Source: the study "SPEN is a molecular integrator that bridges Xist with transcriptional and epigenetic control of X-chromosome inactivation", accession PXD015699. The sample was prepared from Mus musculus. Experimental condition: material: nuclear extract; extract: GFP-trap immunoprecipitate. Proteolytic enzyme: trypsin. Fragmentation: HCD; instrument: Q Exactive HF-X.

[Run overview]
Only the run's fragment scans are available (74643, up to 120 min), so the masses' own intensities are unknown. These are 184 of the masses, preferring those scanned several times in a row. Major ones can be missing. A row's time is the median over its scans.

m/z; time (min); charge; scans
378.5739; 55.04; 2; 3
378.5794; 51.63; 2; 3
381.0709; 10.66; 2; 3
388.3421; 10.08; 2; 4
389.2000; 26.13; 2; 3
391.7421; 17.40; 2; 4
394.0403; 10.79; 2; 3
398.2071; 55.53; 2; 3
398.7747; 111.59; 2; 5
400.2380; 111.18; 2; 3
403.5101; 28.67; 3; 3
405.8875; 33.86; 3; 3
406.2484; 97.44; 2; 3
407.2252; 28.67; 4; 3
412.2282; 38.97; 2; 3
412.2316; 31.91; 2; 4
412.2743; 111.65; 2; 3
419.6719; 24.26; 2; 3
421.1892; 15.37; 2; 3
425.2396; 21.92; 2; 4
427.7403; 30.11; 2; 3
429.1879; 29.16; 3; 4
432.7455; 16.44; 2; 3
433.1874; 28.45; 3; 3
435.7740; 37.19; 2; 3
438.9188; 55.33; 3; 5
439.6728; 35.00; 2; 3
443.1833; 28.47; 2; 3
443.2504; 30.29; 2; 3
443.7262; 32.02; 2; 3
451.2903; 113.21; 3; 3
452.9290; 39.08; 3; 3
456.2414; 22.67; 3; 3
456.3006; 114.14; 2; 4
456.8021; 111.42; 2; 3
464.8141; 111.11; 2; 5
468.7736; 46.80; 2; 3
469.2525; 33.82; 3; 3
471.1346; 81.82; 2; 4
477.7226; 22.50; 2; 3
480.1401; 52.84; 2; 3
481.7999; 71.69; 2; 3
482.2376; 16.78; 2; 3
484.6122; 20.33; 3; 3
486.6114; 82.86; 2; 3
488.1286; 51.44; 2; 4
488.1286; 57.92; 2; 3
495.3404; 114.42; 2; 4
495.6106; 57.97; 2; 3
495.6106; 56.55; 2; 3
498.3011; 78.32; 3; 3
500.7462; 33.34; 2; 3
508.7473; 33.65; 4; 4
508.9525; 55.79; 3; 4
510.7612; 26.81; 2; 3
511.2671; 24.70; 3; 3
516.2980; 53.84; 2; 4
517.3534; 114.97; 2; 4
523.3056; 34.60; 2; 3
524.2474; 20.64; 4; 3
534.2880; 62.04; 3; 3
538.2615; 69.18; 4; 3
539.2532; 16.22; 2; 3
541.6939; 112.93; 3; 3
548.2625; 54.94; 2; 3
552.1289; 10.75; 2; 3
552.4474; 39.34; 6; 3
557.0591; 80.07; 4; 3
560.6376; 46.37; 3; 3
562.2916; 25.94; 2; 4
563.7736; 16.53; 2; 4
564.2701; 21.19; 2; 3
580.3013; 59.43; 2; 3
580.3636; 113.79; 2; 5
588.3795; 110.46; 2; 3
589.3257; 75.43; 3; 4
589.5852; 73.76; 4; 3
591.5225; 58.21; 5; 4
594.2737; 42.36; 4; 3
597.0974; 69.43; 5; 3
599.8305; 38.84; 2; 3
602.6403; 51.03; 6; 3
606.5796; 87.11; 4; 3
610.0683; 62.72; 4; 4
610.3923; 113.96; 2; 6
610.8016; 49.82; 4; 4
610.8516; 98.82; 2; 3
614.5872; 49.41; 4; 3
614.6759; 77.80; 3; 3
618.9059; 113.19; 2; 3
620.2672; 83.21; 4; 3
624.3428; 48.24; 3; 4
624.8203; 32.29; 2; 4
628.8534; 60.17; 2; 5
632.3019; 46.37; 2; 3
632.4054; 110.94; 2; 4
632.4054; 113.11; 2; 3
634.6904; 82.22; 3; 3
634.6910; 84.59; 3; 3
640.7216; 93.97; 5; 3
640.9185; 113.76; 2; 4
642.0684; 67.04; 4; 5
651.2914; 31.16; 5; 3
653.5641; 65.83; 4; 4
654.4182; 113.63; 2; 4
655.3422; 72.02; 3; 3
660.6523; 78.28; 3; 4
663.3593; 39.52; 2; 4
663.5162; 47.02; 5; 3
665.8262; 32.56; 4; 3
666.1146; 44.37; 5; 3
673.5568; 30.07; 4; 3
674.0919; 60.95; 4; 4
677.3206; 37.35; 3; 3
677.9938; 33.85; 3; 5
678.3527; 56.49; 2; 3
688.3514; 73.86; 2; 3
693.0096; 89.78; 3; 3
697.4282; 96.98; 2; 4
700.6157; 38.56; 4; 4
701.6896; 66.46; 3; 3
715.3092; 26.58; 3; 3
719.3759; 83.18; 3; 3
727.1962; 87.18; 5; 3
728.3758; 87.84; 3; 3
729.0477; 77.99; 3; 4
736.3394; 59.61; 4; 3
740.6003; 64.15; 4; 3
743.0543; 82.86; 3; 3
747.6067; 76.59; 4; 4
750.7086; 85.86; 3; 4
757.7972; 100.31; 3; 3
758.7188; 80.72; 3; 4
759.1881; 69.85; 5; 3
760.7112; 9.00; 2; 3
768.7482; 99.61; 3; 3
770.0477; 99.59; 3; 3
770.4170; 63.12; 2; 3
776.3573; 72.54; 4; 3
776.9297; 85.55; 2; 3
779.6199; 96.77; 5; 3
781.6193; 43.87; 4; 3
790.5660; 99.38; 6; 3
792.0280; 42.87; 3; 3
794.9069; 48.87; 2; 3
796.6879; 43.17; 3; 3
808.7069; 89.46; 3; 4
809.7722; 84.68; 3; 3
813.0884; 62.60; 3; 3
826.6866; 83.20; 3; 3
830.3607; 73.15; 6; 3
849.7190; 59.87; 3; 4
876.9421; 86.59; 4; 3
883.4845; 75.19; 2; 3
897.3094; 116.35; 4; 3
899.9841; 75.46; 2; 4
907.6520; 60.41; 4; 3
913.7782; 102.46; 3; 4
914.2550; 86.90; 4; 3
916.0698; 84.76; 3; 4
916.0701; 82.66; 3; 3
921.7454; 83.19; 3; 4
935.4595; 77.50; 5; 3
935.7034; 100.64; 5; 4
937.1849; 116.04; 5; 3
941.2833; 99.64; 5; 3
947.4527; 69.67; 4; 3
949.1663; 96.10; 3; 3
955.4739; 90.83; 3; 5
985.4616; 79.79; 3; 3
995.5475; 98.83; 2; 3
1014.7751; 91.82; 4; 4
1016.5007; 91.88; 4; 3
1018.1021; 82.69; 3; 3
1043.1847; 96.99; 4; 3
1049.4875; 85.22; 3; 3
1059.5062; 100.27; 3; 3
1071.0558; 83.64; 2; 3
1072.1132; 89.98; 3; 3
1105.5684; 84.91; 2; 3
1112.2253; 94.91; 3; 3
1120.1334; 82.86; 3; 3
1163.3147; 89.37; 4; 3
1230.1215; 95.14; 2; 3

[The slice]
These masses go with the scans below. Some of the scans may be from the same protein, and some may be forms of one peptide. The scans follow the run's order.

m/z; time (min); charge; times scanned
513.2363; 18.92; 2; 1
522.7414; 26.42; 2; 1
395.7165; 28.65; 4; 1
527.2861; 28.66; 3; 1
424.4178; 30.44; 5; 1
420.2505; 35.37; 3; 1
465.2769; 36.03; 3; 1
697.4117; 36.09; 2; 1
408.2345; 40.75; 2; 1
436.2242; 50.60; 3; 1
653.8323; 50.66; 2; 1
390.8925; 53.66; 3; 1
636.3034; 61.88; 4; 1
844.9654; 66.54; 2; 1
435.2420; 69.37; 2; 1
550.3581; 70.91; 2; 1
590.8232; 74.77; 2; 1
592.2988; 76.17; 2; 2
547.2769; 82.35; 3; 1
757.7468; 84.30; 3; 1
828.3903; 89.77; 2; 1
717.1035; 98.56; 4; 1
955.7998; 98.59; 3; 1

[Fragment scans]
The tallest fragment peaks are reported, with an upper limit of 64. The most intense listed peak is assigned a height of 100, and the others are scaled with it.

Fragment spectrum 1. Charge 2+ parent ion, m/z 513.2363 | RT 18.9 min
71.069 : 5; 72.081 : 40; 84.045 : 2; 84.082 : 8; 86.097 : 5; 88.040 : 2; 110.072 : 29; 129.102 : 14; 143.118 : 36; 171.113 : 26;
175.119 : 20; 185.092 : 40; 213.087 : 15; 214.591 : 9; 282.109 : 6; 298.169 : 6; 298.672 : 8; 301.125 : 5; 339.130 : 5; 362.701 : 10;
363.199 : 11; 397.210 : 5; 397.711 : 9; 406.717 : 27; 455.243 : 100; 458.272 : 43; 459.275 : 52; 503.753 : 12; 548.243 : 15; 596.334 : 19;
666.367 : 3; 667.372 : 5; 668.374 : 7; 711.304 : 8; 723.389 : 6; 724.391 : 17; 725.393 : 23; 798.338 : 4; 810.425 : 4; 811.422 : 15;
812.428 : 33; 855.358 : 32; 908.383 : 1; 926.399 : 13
Best match: VAGSYDGNSR
ID confidence: 99%
Not ruled out: none in contention
Annotated peaks: V immonium 72.081, D immonium 88.040, a(2) 143.118, b(2) 171.113, y(1) 175.119, y(5) 548.243, y(6) 711.304, y(7) 798.338, y(8) 855.358, y(9)-H2O 908.383, y(9) 926.399
Likely also present: DPSGAHPSVR (2+, m/z 511.75): b(2) 213.087, y(4) 458.272, y(6) 666.367, y(7) 723.389, y(8) 810.425

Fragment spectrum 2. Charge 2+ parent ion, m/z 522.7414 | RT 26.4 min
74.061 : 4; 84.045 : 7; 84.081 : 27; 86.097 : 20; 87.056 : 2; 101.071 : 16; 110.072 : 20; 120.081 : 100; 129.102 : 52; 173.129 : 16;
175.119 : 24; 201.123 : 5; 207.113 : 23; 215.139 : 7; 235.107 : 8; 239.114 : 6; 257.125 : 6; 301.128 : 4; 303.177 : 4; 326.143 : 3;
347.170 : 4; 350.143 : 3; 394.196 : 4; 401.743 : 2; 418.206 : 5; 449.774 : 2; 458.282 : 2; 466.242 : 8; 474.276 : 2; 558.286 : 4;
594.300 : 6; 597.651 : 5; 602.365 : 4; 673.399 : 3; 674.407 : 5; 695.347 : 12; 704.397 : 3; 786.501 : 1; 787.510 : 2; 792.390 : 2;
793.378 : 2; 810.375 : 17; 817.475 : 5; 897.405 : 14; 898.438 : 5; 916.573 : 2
Best match: FSDTQYQR
ID confidence: 99%
Not ruled out: none in contention
Annotated peaks: T immonium 74.061, Q-NH3 immonium 84.045, Q immonium 101.071, F immonium 120.081, y(1) 175.119, a(2) 207.113, b(2) 235.107, y(2) 303.177, y(3) 466.242, y(4) 594.300, y(5) 695.347, y(6) 810.375, y(7) 897.405

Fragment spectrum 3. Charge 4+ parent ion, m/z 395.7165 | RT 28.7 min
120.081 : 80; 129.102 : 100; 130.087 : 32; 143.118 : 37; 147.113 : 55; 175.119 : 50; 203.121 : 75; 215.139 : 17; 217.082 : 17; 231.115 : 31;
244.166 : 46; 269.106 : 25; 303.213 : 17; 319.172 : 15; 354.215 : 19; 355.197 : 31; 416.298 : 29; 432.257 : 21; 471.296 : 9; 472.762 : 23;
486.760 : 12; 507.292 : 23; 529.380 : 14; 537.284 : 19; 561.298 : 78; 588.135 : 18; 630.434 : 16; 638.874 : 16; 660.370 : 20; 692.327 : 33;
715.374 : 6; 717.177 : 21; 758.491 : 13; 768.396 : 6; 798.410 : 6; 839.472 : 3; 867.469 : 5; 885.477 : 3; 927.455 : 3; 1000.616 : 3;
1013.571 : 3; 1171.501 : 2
Best match: SSEFENKQTLLKR
ID confidence: 99%
Not ruled out: none in contention
Annotated peaks: F immonium 120.081, y(1) 175.119, y(2) 303.213, y(3) 416.298, int. KQTL 471.296, y(4) 529.380, y(5) 630.434, y(10) 2+ 638.874, y(6) 758.491, y(8) 1000.616

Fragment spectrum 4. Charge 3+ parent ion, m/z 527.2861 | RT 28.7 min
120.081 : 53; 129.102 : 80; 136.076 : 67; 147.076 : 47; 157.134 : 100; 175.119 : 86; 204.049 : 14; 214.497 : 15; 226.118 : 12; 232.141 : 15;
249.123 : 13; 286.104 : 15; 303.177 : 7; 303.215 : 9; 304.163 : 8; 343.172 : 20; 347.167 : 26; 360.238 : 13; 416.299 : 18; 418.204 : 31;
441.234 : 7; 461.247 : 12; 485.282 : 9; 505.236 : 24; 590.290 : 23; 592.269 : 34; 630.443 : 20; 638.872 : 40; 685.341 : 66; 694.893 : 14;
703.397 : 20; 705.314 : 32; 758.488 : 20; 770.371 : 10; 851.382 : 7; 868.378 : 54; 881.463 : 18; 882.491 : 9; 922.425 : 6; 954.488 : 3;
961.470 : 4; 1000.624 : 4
The same neutral mass as scan 3, at another charge and at about the same time. The peaks in common include that scan's y(1), y(2), y(3), y(6), y(8) and y(10) 2+.
Best match: SSEFENKQTLLKR
ID confidence: 99%
Not ruled out: none in contention
Annotated peaks: F immonium 120.081, a(2) 147.076, y(1) 175.119, b(3)-H2O 286.104, y(2) 303.215, y(3) 416.299, y(10) 2+ 638.872, y(11)-NH3 2+ 694.893, y(11) 2+ 703.397, y(6) 758.488, y(8) 1000.624
Likely also present: AIYDETQGR (2+, m/z 526.75): y(2) 232.141, y(4) 461.247, y(5) 590.290, y(6) 705.314, y(7) 868.378

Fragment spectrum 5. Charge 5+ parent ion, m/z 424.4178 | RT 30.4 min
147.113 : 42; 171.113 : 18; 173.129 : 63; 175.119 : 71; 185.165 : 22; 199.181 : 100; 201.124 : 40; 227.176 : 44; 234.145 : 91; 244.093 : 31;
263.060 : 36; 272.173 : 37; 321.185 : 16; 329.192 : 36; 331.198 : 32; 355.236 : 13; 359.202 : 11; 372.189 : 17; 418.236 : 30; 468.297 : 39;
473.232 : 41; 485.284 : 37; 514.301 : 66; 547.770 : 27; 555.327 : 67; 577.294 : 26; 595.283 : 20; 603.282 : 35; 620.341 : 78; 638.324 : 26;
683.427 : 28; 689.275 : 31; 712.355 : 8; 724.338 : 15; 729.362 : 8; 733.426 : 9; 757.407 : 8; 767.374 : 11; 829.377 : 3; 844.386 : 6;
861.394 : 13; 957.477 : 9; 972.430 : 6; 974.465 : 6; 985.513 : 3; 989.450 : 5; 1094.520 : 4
Best match: LIQDPETVQHLDRHSDSK
ID confidence: 90%
Not ruled out: none in contention
Annotated peaks: y(1) 147.113, a(2) 199.181, b(2) 227.176, y(2) 234.145, b(3) 355.236, y(9) 2+ 547.770, y(10)-NH3 2+ 603.282, y(6) 729.362, y(13)-H2O 2+ 767.374, y(7) 844.386, y(8) 957.477
Likely also present: GGEKTPVSGSLKSPVPR (4+, m/z 424.74): y(1) 175.119, b(3) 244.093, y(2) 272.173, b(4) 372.189, b(5) 473.232, y(5) 555.327

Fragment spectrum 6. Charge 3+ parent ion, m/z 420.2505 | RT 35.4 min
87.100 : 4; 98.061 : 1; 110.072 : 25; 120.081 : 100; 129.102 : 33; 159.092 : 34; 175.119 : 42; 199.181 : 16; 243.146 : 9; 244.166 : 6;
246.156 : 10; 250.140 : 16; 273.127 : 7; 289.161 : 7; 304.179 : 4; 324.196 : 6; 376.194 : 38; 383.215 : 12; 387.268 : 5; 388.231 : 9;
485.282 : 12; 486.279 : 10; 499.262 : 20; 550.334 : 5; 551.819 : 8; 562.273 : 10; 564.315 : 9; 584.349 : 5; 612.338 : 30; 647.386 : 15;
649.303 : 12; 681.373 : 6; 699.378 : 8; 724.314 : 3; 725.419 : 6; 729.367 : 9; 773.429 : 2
Best match: RGERIPYVLR
ID confidence: 99%
Not ruled out: none in contention
Annotated peaks: y(1) 175.119, b(4) 2+ 250.140, y(5) 2+ 324.196, y(3) 387.268, b(8) 2+ 486.279, y(4) 550.334, y(9) 2+ 551.819, y(5) 647.386

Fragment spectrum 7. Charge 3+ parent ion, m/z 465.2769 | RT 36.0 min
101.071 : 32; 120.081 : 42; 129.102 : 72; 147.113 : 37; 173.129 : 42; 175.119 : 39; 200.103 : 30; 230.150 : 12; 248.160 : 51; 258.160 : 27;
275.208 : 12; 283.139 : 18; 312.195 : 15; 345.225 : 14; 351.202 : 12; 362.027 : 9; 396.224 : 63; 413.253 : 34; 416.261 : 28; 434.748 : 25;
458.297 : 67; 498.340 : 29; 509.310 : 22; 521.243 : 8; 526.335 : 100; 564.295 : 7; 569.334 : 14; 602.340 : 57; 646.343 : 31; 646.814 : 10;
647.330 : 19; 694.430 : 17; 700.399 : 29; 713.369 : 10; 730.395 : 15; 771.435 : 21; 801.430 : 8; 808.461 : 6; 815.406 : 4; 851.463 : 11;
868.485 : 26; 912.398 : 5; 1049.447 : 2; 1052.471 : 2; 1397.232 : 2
Best match: KGINIPANQPITK
ID confidence: 99%
Not ruled out: none in contention
Annotated peaks: Q immonium 101.071, y(1)-H2O 129.102, y(1) 147.113, y(2)-H2O 230.150, y(2) 248.160, int. PAN 283.139, b(6) 2+ 312.195, b(4)-NH3 396.224, b(4) 413.253, y(8) 2+ 434.748, y(4) 458.297, a(5) 498.340, b(5)-NH3 509.310, b(5) 526.335, y(5)-NH3 569.334, b(7) 694.430, y(6) 700.399, y(7) 771.435, b(8) 808.461, y(8)-NH3 851.463, y(8) 868.485

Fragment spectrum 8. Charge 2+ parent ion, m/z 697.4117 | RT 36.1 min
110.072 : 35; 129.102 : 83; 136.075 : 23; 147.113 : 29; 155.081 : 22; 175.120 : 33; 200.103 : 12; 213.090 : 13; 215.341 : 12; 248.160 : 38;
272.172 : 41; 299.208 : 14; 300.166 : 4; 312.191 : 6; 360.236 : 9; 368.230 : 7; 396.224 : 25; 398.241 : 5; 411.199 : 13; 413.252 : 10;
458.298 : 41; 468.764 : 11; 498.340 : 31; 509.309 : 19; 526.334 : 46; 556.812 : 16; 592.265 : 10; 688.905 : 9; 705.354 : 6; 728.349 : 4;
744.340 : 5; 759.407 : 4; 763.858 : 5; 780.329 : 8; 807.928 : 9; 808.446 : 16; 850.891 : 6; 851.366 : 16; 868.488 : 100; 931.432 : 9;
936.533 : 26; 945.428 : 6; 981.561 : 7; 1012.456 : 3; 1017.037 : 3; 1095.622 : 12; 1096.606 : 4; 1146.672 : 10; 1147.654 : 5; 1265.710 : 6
The same neutral mass as scan 7, at another charge and at about the same time. Shared peaks include scan 7's b(4), b(5), y(1), y(2), y(4) and y(8).
Best match: KGINIPANQPITK
ID confidence: 99%
Not ruled out: none in contention
Annotated peaks: y(1)-H2O 129.102, y(1) 147.113, y(2) 248.160, b(3) 299.208, int. PIT 312.191, b(4)-NH3 396.224, int. GINI 398.241, int. PANQ 411.199, b(4) 413.252, y(4) 458.298, b(9) 2+ 468.764, a(5) 498.340, b(5)-NH3 509.309, b(5) 526.334, parent-NH3 2+ 688.905, y(8) 868.488, b(9) 936.533, y(9) 981.561, y(10) 1095.622, b(11) 1146.672, y(12) 1265.710

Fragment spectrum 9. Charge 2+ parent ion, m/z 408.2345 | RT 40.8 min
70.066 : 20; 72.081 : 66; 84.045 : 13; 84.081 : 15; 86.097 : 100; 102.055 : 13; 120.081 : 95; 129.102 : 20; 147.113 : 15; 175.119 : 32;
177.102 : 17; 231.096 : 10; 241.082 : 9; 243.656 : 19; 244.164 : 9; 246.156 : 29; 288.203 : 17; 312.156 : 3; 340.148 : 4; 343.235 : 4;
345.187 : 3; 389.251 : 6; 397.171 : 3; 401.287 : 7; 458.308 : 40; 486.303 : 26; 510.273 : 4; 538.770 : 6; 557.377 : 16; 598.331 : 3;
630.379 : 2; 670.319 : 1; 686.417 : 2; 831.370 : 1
Best match: EEVGLLR
ID confidence: 99%
Not ruled out: none in contention
Annotated peaks: V immonium 72.081, E-H2O immonium 84.045, L/I immonium 86.097, a(1) 102.055, y(1) 175.119, a(2) 231.096, b(2)-H2O 241.082, y(2) 288.203, b(3)-H2O 340.148, b(4)-H2O 397.171, y(3) 401.287, y(4) 458.308, y(5) 557.377, y(6) 686.417

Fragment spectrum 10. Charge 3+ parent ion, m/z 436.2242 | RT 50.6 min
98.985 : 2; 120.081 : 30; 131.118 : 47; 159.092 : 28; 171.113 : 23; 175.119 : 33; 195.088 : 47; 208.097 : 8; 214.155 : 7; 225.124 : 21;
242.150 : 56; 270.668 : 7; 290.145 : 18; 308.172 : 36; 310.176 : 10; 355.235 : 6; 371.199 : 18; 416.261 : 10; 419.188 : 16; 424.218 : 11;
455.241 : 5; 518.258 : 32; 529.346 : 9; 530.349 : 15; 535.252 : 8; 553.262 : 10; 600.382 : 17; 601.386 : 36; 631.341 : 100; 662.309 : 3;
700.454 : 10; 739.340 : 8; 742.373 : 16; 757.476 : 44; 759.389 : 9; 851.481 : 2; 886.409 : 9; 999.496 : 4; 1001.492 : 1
Best match: IGHIFWENYK
ID confidence: 99%
Not ruled out: none in contention
Annotated peaks: F immonium 120.081, W immonium 159.092, b(2) 171.113, b(3) 308.172, y(2) 310.176, y(3) 424.218, int. GHIF 455.241, y(4)-H2O 535.252, y(4) 553.262, y(5) 739.340, y(6) 886.409, y(7) 999.496

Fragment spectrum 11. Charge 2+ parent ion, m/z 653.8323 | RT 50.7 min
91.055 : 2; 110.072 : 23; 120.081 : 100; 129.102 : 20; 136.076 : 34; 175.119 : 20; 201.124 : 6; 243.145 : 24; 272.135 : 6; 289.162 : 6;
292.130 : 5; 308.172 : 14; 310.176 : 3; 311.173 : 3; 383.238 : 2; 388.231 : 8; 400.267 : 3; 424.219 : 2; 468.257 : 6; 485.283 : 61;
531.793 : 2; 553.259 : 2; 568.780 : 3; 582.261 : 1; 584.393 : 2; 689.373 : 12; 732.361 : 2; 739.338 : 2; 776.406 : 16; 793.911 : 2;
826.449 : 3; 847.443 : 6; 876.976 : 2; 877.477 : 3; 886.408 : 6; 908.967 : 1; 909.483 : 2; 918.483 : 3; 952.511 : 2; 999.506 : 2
Same neutral mass as scan 10, at another charge and at about the same time. The peaks in common include scan 10's b(3), y(2), y(3), y(4), y(5) and y(6).
Best match: IGHIFWENYK
ID confidence: 99%
Not ruled out: none in contention
Annotated peaks: H immonium 110.072, F immonium 120.081, y(1)-H2O 129.102, Y immonium 136.076, b(3) 308.172, y(2) 310.176, y(3) 424.219, y(4) 553.259, y(8) 2+ 568.780, y(5) 739.338, y(6) 886.408

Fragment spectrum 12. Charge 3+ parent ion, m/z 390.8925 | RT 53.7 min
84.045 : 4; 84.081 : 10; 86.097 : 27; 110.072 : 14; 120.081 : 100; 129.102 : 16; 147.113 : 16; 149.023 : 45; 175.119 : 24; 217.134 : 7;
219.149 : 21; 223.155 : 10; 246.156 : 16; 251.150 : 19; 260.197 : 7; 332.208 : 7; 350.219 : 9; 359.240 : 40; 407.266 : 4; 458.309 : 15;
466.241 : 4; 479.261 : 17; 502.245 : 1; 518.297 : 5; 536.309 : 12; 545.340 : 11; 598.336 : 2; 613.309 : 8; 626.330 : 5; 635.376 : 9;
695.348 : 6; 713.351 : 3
Best match: HLVEFSVLAR
ID confidence: 99%
Not ruled out: none in contention
Annotated peaks: E-H2O immonium 84.045, L/I immonium 86.097, H immonium 110.072, F immonium 120.081, y(1) 175.119, a(2) 223.155, y(2) 246.156, b(2) 251.150, b(3)-H2O 332.208, b(3) 350.219, y(3) 359.240, y(4) 458.309, b(4) 479.261, y(5) 545.340, a(5) 598.336, b(5) 626.330, b(6)-H2O 695.348

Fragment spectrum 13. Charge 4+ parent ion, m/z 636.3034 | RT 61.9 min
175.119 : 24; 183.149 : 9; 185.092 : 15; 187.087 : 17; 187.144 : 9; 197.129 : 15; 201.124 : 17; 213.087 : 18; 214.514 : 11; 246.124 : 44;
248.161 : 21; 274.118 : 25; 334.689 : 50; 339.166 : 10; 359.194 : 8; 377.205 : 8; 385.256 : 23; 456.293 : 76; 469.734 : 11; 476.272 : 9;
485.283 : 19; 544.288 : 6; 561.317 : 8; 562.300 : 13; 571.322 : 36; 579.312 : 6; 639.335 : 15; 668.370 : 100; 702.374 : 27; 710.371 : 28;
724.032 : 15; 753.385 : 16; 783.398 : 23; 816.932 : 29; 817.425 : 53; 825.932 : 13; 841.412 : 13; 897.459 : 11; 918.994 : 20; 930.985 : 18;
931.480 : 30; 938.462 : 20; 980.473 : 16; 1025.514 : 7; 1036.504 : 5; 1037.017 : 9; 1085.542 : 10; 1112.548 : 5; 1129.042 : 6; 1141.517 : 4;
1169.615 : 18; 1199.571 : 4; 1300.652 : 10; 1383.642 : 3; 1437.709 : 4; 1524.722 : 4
Best match: SWASLFH(ox)DSKPSASSPMAYVETK
ID confidence: 50%
Not ruled out: SWASLFHDSKP(ox)SASSPMAYVETK, 25%; SWASLFHDSKPSASSPM(ox)AYVETK, 10%; something else, 15%
Same sequence; the site is what is uncertain.
Annotated peaks, taking the likeliest candidate: a(2) 246.124, y(2) 248.161, b(2) 274.118, y(3)-H2O 359.194, y(3) 377.205, y(8) 2+ 469.734, y(4) 476.272, y(5) 639.335, y(6) 710.371, y(7) 841.412, y(8) 938.462

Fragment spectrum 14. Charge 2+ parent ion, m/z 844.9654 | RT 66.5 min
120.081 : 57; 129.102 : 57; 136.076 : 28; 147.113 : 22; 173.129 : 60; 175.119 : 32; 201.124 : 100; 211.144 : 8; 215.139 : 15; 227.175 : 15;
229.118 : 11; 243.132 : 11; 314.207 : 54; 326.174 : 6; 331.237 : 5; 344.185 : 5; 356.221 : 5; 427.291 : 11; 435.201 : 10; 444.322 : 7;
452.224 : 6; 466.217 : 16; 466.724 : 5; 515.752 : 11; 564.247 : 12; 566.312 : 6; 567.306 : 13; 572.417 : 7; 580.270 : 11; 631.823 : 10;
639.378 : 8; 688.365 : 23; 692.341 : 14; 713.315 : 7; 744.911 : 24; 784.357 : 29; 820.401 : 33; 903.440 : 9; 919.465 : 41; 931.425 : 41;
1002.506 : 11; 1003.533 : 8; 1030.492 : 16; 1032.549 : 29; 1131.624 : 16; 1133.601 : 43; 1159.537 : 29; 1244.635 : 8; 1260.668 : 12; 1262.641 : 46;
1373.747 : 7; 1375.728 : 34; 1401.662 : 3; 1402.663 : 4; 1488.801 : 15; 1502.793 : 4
Best match: TVILETLVQKEMER
ID confidence: 99%
Not ruled out: none in contention
Annotated peaks: a(2) 173.129, y(1) 175.119, b(2) 201.124, int. TL 215.139, int. IL 227.175, int. LE 243.132, b(3) 314.207, int. LET-H2O 326.174, int. LET 344.185, int. ILE 356.221, b(4) 427.291, y(3) 435.201, y(4) 564.247, y(9) 2+ 567.306, y(10) 2+ 631.823, b(6)-H2O 639.378, y(11) 2+ 688.365, y(5) 692.341, y(12) 2+ 744.911, y(6) 820.401, y(7) 919.465, y(8) 1032.549, y(9) 1133.601, y(10)-H2O 1244.635, y(10) 1262.641, y(11) 1375.728, y(12) 1488.801

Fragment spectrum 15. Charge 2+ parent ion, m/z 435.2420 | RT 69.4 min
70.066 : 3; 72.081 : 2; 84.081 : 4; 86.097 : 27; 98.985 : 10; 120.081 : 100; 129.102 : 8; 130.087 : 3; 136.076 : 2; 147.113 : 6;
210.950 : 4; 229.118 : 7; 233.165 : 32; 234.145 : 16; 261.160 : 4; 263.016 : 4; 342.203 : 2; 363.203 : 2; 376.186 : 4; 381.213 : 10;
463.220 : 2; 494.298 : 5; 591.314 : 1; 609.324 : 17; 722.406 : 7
Best match: FLDLFSK
ID confidence: 99%
Not ruled out: none in contention
Annotated peaks: K-NH3 immonium 84.081, L/I immonium 86.097, F immonium 120.081, y(1)-H2O 129.102, y(1)-NH3 130.087, y(1) 147.113, int. LD 229.118, a(2) 233.165, y(2) 234.145, b(2) 261.160, int. LDL 342.203, y(3)-H2O 363.203, b(3) 376.186, y(3) 381.213, int. DLFS 463.220, y(4) 494.298, y(5)-H2O 591.314, y(5) 609.324, y(6) 722.406

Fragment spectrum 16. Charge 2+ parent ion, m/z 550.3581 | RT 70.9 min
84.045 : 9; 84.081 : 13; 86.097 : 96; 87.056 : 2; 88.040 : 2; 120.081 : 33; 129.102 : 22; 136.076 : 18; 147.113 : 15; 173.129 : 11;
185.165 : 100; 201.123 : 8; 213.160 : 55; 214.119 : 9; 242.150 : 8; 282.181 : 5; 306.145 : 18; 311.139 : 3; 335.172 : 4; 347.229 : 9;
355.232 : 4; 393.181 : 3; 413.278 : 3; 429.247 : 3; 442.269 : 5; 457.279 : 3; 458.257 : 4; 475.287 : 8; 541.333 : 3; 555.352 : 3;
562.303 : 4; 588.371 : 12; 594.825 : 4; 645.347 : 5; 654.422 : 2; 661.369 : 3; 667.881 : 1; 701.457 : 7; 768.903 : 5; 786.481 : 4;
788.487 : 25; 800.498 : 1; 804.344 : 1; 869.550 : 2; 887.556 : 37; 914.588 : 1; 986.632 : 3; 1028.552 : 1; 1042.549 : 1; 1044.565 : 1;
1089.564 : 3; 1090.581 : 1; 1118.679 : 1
Best match: LVVSLLQLSK
ID confidence: 99%
Not ruled out: none in contention
Annotated peaks: Q-NH3 immonium 84.045, K-NH3 immonium 84.081, L/I immonium 86.097, y(1)-H2O 129.102, y(1) 147.113, int. SL-CO 173.129, a(2) 185.165, int. SL 201.123, b(2) 213.160, int. LQ 242.150, y(3) 347.229, int. LLQ 355.232, int. VSLL 413.278, int. SLLQ 442.269, y(4)-H2O 457.279, y(4)-NH3 458.257, y(4) 475.287, y(5) 588.371, y(6) 701.457, y(7) 788.487, y(8)-H2O 869.550, y(8) 887.556, y(9) 986.632

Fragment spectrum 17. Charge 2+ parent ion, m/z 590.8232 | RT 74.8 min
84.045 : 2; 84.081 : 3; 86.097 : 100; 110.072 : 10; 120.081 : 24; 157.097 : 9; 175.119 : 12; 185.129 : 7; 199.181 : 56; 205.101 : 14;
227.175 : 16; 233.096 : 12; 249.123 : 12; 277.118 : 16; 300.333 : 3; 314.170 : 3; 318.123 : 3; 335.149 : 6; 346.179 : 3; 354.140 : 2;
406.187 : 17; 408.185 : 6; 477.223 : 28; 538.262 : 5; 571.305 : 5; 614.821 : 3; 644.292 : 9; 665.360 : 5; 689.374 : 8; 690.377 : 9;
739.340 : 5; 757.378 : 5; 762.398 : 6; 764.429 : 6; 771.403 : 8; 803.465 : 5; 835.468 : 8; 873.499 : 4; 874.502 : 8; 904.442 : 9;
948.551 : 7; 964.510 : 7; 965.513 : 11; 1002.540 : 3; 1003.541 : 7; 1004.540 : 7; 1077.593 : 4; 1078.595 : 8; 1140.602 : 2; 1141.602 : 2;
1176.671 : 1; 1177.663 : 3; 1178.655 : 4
Best match: TMLAVVDYLR
ID confidence: 99%
Not ruled out: none in contention
Annotated peaks: L/I immonium 86.097, y(1) 175.119, a(2) 205.101, b(2) 233.096, int. VVD 314.170, b(3) 346.179, y(5) 665.360, y(6) 764.429, y(7) 835.468, y(8) 948.551
Likely also present: LIEALSHEAIVLAACGR (3+, m/z 589.33): b(2) 227.175, y(3) 335.149, y(4) 406.187, y(5) 477.223, y(7) 689.374, y(9) 873.499, b(9) 964.510, y(10) 1002.540, b(10) 1077.593

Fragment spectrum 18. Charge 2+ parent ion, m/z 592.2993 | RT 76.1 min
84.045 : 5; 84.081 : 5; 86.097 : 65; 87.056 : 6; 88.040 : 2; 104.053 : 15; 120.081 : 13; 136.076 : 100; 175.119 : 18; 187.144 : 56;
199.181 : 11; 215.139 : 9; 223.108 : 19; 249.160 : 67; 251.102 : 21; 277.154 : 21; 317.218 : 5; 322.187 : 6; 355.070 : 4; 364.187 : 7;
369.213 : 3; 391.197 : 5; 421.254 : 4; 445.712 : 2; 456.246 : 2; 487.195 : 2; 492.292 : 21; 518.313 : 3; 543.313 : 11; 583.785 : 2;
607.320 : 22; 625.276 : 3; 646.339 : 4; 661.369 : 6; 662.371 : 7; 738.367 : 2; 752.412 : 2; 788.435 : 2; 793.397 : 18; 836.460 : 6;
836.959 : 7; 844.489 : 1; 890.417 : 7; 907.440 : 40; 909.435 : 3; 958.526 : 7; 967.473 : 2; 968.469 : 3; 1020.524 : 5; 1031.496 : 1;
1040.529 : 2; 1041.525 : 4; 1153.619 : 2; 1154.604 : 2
Best match: YLNWDAVFR
ID confidence: 99%
Not ruled out: none in contention
Annotated peaks: L/I immonium 86.097, N immonium 87.056, D immonium 88.040, F immonium 120.081, Y immonium 136.076, y(1) 175.119, a(2) 249.160, b(2) 277.154, y(2) 322.187, b(3) 391.197, y(3) 421.254, y(7)-NH3 2+ 445.712, int. NWDA 487.195, y(4) 492.292, parent-NH3 2+ 583.785, y(5) 607.320, y(6) 793.397, y(7)-NH3 890.417, y(7) 907.440, y(8) 1020.524

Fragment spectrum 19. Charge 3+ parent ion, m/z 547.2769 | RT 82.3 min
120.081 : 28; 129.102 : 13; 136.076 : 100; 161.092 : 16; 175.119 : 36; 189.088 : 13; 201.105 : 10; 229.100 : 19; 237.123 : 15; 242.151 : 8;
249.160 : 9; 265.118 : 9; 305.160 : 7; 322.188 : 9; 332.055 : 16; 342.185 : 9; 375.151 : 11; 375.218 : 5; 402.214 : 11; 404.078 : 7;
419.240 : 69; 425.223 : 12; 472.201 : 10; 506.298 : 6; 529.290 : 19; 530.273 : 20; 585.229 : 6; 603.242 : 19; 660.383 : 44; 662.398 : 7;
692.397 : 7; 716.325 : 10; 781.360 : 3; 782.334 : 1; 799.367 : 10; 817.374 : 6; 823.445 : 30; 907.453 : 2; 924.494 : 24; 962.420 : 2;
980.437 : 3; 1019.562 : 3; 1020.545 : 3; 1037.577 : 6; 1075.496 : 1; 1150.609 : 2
Best match: TSADPMLTYLQPFR
ID confidence: 99%
Not ruled out: none in contention
Annotated peaks: F immonium 120.081, Y immonium 136.076, a(2) 161.092, y(1) 175.119, b(2) 189.088, int. PM-CO 201.105, int. PM 229.100, int. TY-CO 237.123, int. LQ 242.151, int. TY 265.118, y(2)-NH3 305.160, y(2) 322.188, int. PML 342.185, b(4) 375.151, y(3)-NH3 402.214, y(3) 419.240, b(5) 472.201, y(4)-H2O 529.290, y(4)-NH3 530.273, b(6)-H2O 585.229, b(6) 603.242, y(5) 660.383, b(7) 716.325, b(8)-H2O 799.367, b(8) 817.374, y(6) 823.445, y(7) 924.494, b(9)-H2O 962.420, b(9) 980.437, y(8)-H2O 1019.562, y(8)-NH3 1020.545, y(8) 1037.577, y(9)-H2O 1150.609

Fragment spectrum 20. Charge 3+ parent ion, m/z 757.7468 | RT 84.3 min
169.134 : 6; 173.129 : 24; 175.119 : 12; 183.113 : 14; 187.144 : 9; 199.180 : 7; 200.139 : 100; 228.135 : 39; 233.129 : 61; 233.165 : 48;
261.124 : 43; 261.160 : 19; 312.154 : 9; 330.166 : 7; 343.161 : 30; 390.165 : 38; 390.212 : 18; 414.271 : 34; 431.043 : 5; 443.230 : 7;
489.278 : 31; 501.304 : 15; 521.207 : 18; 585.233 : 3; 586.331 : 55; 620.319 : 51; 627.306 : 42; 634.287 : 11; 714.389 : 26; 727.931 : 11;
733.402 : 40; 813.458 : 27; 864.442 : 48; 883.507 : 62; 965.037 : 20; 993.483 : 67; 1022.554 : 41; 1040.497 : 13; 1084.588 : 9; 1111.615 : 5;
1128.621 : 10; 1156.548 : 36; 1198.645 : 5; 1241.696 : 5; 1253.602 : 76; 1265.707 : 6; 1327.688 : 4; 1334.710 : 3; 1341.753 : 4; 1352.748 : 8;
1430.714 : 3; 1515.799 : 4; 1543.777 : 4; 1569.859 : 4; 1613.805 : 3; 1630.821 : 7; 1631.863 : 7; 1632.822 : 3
Best match: NIDYPVDLEISRELLSPGIK
ID confidence: 90%
Not ruled out: none in contention
Annotated peaks: a(2) 200.139, b(2) 228.135, int. PVD 312.154, int. EIS 330.166, b(3) 343.161, y(4) 414.271, y(5) 501.304, y(13) 2+ 727.931, y(16) 2+ 883.507, y(17) 2+ 965.037, y(18) 2+ 1022.554
Likely also present: IFPYEMLMVTNR (2+, m/z 757.38): y(1) 175.119, b(2) 261.160, y(3) 390.212, y(4) 489.278, y(5) 620.319, y(6) 733.402, y(7) 864.442, y(8) 993.483, y(9) 1156.548, y(10) 1253.602

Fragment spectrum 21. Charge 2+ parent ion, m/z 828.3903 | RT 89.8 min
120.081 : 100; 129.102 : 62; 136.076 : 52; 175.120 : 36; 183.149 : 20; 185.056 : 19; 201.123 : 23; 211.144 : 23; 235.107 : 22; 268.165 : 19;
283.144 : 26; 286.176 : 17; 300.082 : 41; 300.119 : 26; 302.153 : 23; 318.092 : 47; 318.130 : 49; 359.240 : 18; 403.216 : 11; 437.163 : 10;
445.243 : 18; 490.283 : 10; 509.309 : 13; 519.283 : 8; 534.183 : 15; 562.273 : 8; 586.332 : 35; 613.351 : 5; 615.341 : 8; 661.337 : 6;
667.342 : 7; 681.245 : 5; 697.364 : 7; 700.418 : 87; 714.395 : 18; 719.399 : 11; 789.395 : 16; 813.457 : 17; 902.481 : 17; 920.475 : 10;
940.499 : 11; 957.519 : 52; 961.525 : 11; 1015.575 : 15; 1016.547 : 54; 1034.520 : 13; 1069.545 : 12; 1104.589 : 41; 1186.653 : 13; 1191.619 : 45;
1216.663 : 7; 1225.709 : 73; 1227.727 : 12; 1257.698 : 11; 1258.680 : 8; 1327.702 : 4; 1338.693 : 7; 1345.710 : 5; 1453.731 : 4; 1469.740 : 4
Best match: DSDFSFQEPLMALR
ID confidence: 99%
Not ruled out: none in contention
Annotated peaks: F immonium 120.081, y(1) 175.120, int. PL-CO 183.149, b(2)-H2O 185.056, int. PL 211.144, int. FS 235.107, b(3)-H2O 300.082, b(3) 318.092, y(3) 359.240, y(4) 490.283, b(5)-H2O 534.183, y(5)-NH3 586.332, y(11)-NH3 2+ 661.337, b(6)-H2O 681.245, y(6) 700.418, y(8)-NH3 940.499, y(8) 957.519, y(9) 1104.589, y(10) 1191.619, y(11) 1338.693, y(12) 1453.731

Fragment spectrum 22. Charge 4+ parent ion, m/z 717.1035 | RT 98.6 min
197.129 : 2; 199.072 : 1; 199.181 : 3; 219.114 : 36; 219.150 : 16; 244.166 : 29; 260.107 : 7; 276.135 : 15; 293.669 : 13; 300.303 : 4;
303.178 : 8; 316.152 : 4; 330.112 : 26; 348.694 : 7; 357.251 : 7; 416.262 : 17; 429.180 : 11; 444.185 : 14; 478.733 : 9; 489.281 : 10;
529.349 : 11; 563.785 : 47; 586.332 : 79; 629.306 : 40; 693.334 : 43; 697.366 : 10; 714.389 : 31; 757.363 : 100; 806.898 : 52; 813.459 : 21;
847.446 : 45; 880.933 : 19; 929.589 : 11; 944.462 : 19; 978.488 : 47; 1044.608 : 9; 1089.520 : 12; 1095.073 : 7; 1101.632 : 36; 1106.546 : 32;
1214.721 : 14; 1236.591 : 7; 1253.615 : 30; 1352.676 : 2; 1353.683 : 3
Best match: GRDDLRQDAVMQQVFQMCNTLLQR
ID confidence: 99%
Not ruled out: none in contention
Annotated peaks: int. MQ 260.107, int. FQ 276.135, y(2) 303.178, y(3) 416.262, b(4) 444.185, b(8) 2+ 478.733, y(4) 529.349, b(10) 2+ 563.785, b(11) 2+ 629.306, b(12) 2+ 693.334, b(13) 2+ 757.363, b(14) 2+ 806.898, y(7) 847.446, b(16) 2+ 944.462, y(8) 978.488, y(9)-NH3 1089.520, y(9) 1106.546, y(10)-NH3 1236.591, y(10) 1253.615, y(11) 1352.676, y(11) M+1 1353.683
Likely also present: AFLGDFALQLLPK (2+, m/z 716.91): b(2) 219.114, y(2) 244.166, y(3) 357.251, y(8) 929.589, y(9) 1044.608, y(10) 1101.632, y(11) 1214.721

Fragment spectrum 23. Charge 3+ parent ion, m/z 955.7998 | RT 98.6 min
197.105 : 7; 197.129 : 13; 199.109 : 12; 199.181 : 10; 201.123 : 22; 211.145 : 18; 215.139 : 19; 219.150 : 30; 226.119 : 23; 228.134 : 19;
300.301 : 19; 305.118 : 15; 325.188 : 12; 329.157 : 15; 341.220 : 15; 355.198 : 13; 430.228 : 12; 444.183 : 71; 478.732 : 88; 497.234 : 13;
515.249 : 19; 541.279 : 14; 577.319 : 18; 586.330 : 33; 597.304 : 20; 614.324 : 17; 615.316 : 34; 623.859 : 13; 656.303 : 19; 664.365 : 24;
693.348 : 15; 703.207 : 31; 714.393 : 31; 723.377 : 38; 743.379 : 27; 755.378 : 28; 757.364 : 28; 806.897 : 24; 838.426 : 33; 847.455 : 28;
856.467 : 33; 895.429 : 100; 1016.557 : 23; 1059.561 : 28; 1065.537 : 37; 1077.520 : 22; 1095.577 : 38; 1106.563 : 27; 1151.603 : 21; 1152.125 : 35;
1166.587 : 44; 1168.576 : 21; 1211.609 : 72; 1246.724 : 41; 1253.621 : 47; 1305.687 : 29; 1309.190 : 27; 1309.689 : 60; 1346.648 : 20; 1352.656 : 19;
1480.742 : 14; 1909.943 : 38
Same neutral mass as scan 22, in a different charge state and at about the same time. The peaks in common include scan 22's b(4), b(8) 2+, b(13) 2+, b(14) 2+, y(7) and y(10).
Best match: GRDDLRQDAVMQQVFQMCNTLLQR
ID confidence: 90%
Not ruled out: none in contention
Annotated peaks: b(2)-NH3 197.105, b(3) 329.157, b(4) 444.183, b(8) 2+ 478.732, b(13) 2+ 757.364, b(14) 2+ 806.897, y(7) 847.455, y(20) 2+ 1211.609, y(10) 1253.621, y(12) 1480.742, y(16) 1909.943

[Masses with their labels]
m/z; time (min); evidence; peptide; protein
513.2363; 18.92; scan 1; VAGSYDGNSR; Atm
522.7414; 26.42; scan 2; FSDTQYQR; Atm
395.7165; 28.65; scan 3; SSEFENKQTLLKR; Atm
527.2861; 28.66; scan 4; SSEFENKQTLLKR; Atm
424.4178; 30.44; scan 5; LIQDPETVQHLDRHSDSK; Atm
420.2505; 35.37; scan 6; RGERIPYVLR; Atm
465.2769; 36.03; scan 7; KGINIPANQPITK; Atm
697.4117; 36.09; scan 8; KGINIPANQPITK; Atm
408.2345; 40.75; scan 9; EEVGLLR; Atm (or a close relative)
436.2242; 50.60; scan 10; IGHIFWENYK; Atm
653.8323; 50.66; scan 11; IGHIFWENYK; Atm
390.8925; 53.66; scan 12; HLVEFSVLAR; Atm
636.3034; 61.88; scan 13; SWASLFH(ox)DSKPSASSPMAYVETK (site uncertain); Usp10
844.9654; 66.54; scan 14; TVILETLVQKEMER; Atm
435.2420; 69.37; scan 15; FLDLFSK; Atm
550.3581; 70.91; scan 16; LVVSLLQLSK; Atm
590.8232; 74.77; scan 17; TMLAVVDYLR; Atm
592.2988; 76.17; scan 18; YLNWDAVFR; Atm
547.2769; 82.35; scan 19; TSADPMLTYLQPFR; Atm
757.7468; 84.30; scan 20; NIDYPVDLEISRELLSPGIK; Usp10
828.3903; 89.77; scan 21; DSDFSFQEPLMALR; Atm
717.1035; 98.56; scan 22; GRDDLRQDAVMQQVFQMCNTLLQR; Atm
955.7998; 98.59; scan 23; GRDDLRQDAVMQQVFQMCNTLLQR; Atm

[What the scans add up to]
- Scans 1, 2, 3, 4, 5, 6, 7, 8, 9, 10, 11, 12, 14, 15, 16, 17, 18, 19, 21, 22 and 23: 17 peptides of Serine-protein kinase ATM (Atm, Q62388). These scans cover residues 33-50, 54-62, 209-215, 447-456, 1653-1662, 1751-1774, 1914-1923, 2223-2250, 2263-2272, 2378-2387, 2403-2410, 2417-2429, 2432-2438, 2653-2665 and 2728-2751 of its 3066 residues. 1 of the peptides could also come from a close relative.
- Scans 13 and 20: 2 peptides of Ubiquitin carboxyl-terminal hydrolase 10 (Usp10, P52479). These scans cover residues 335-357 and 697-716 of its 792 residues.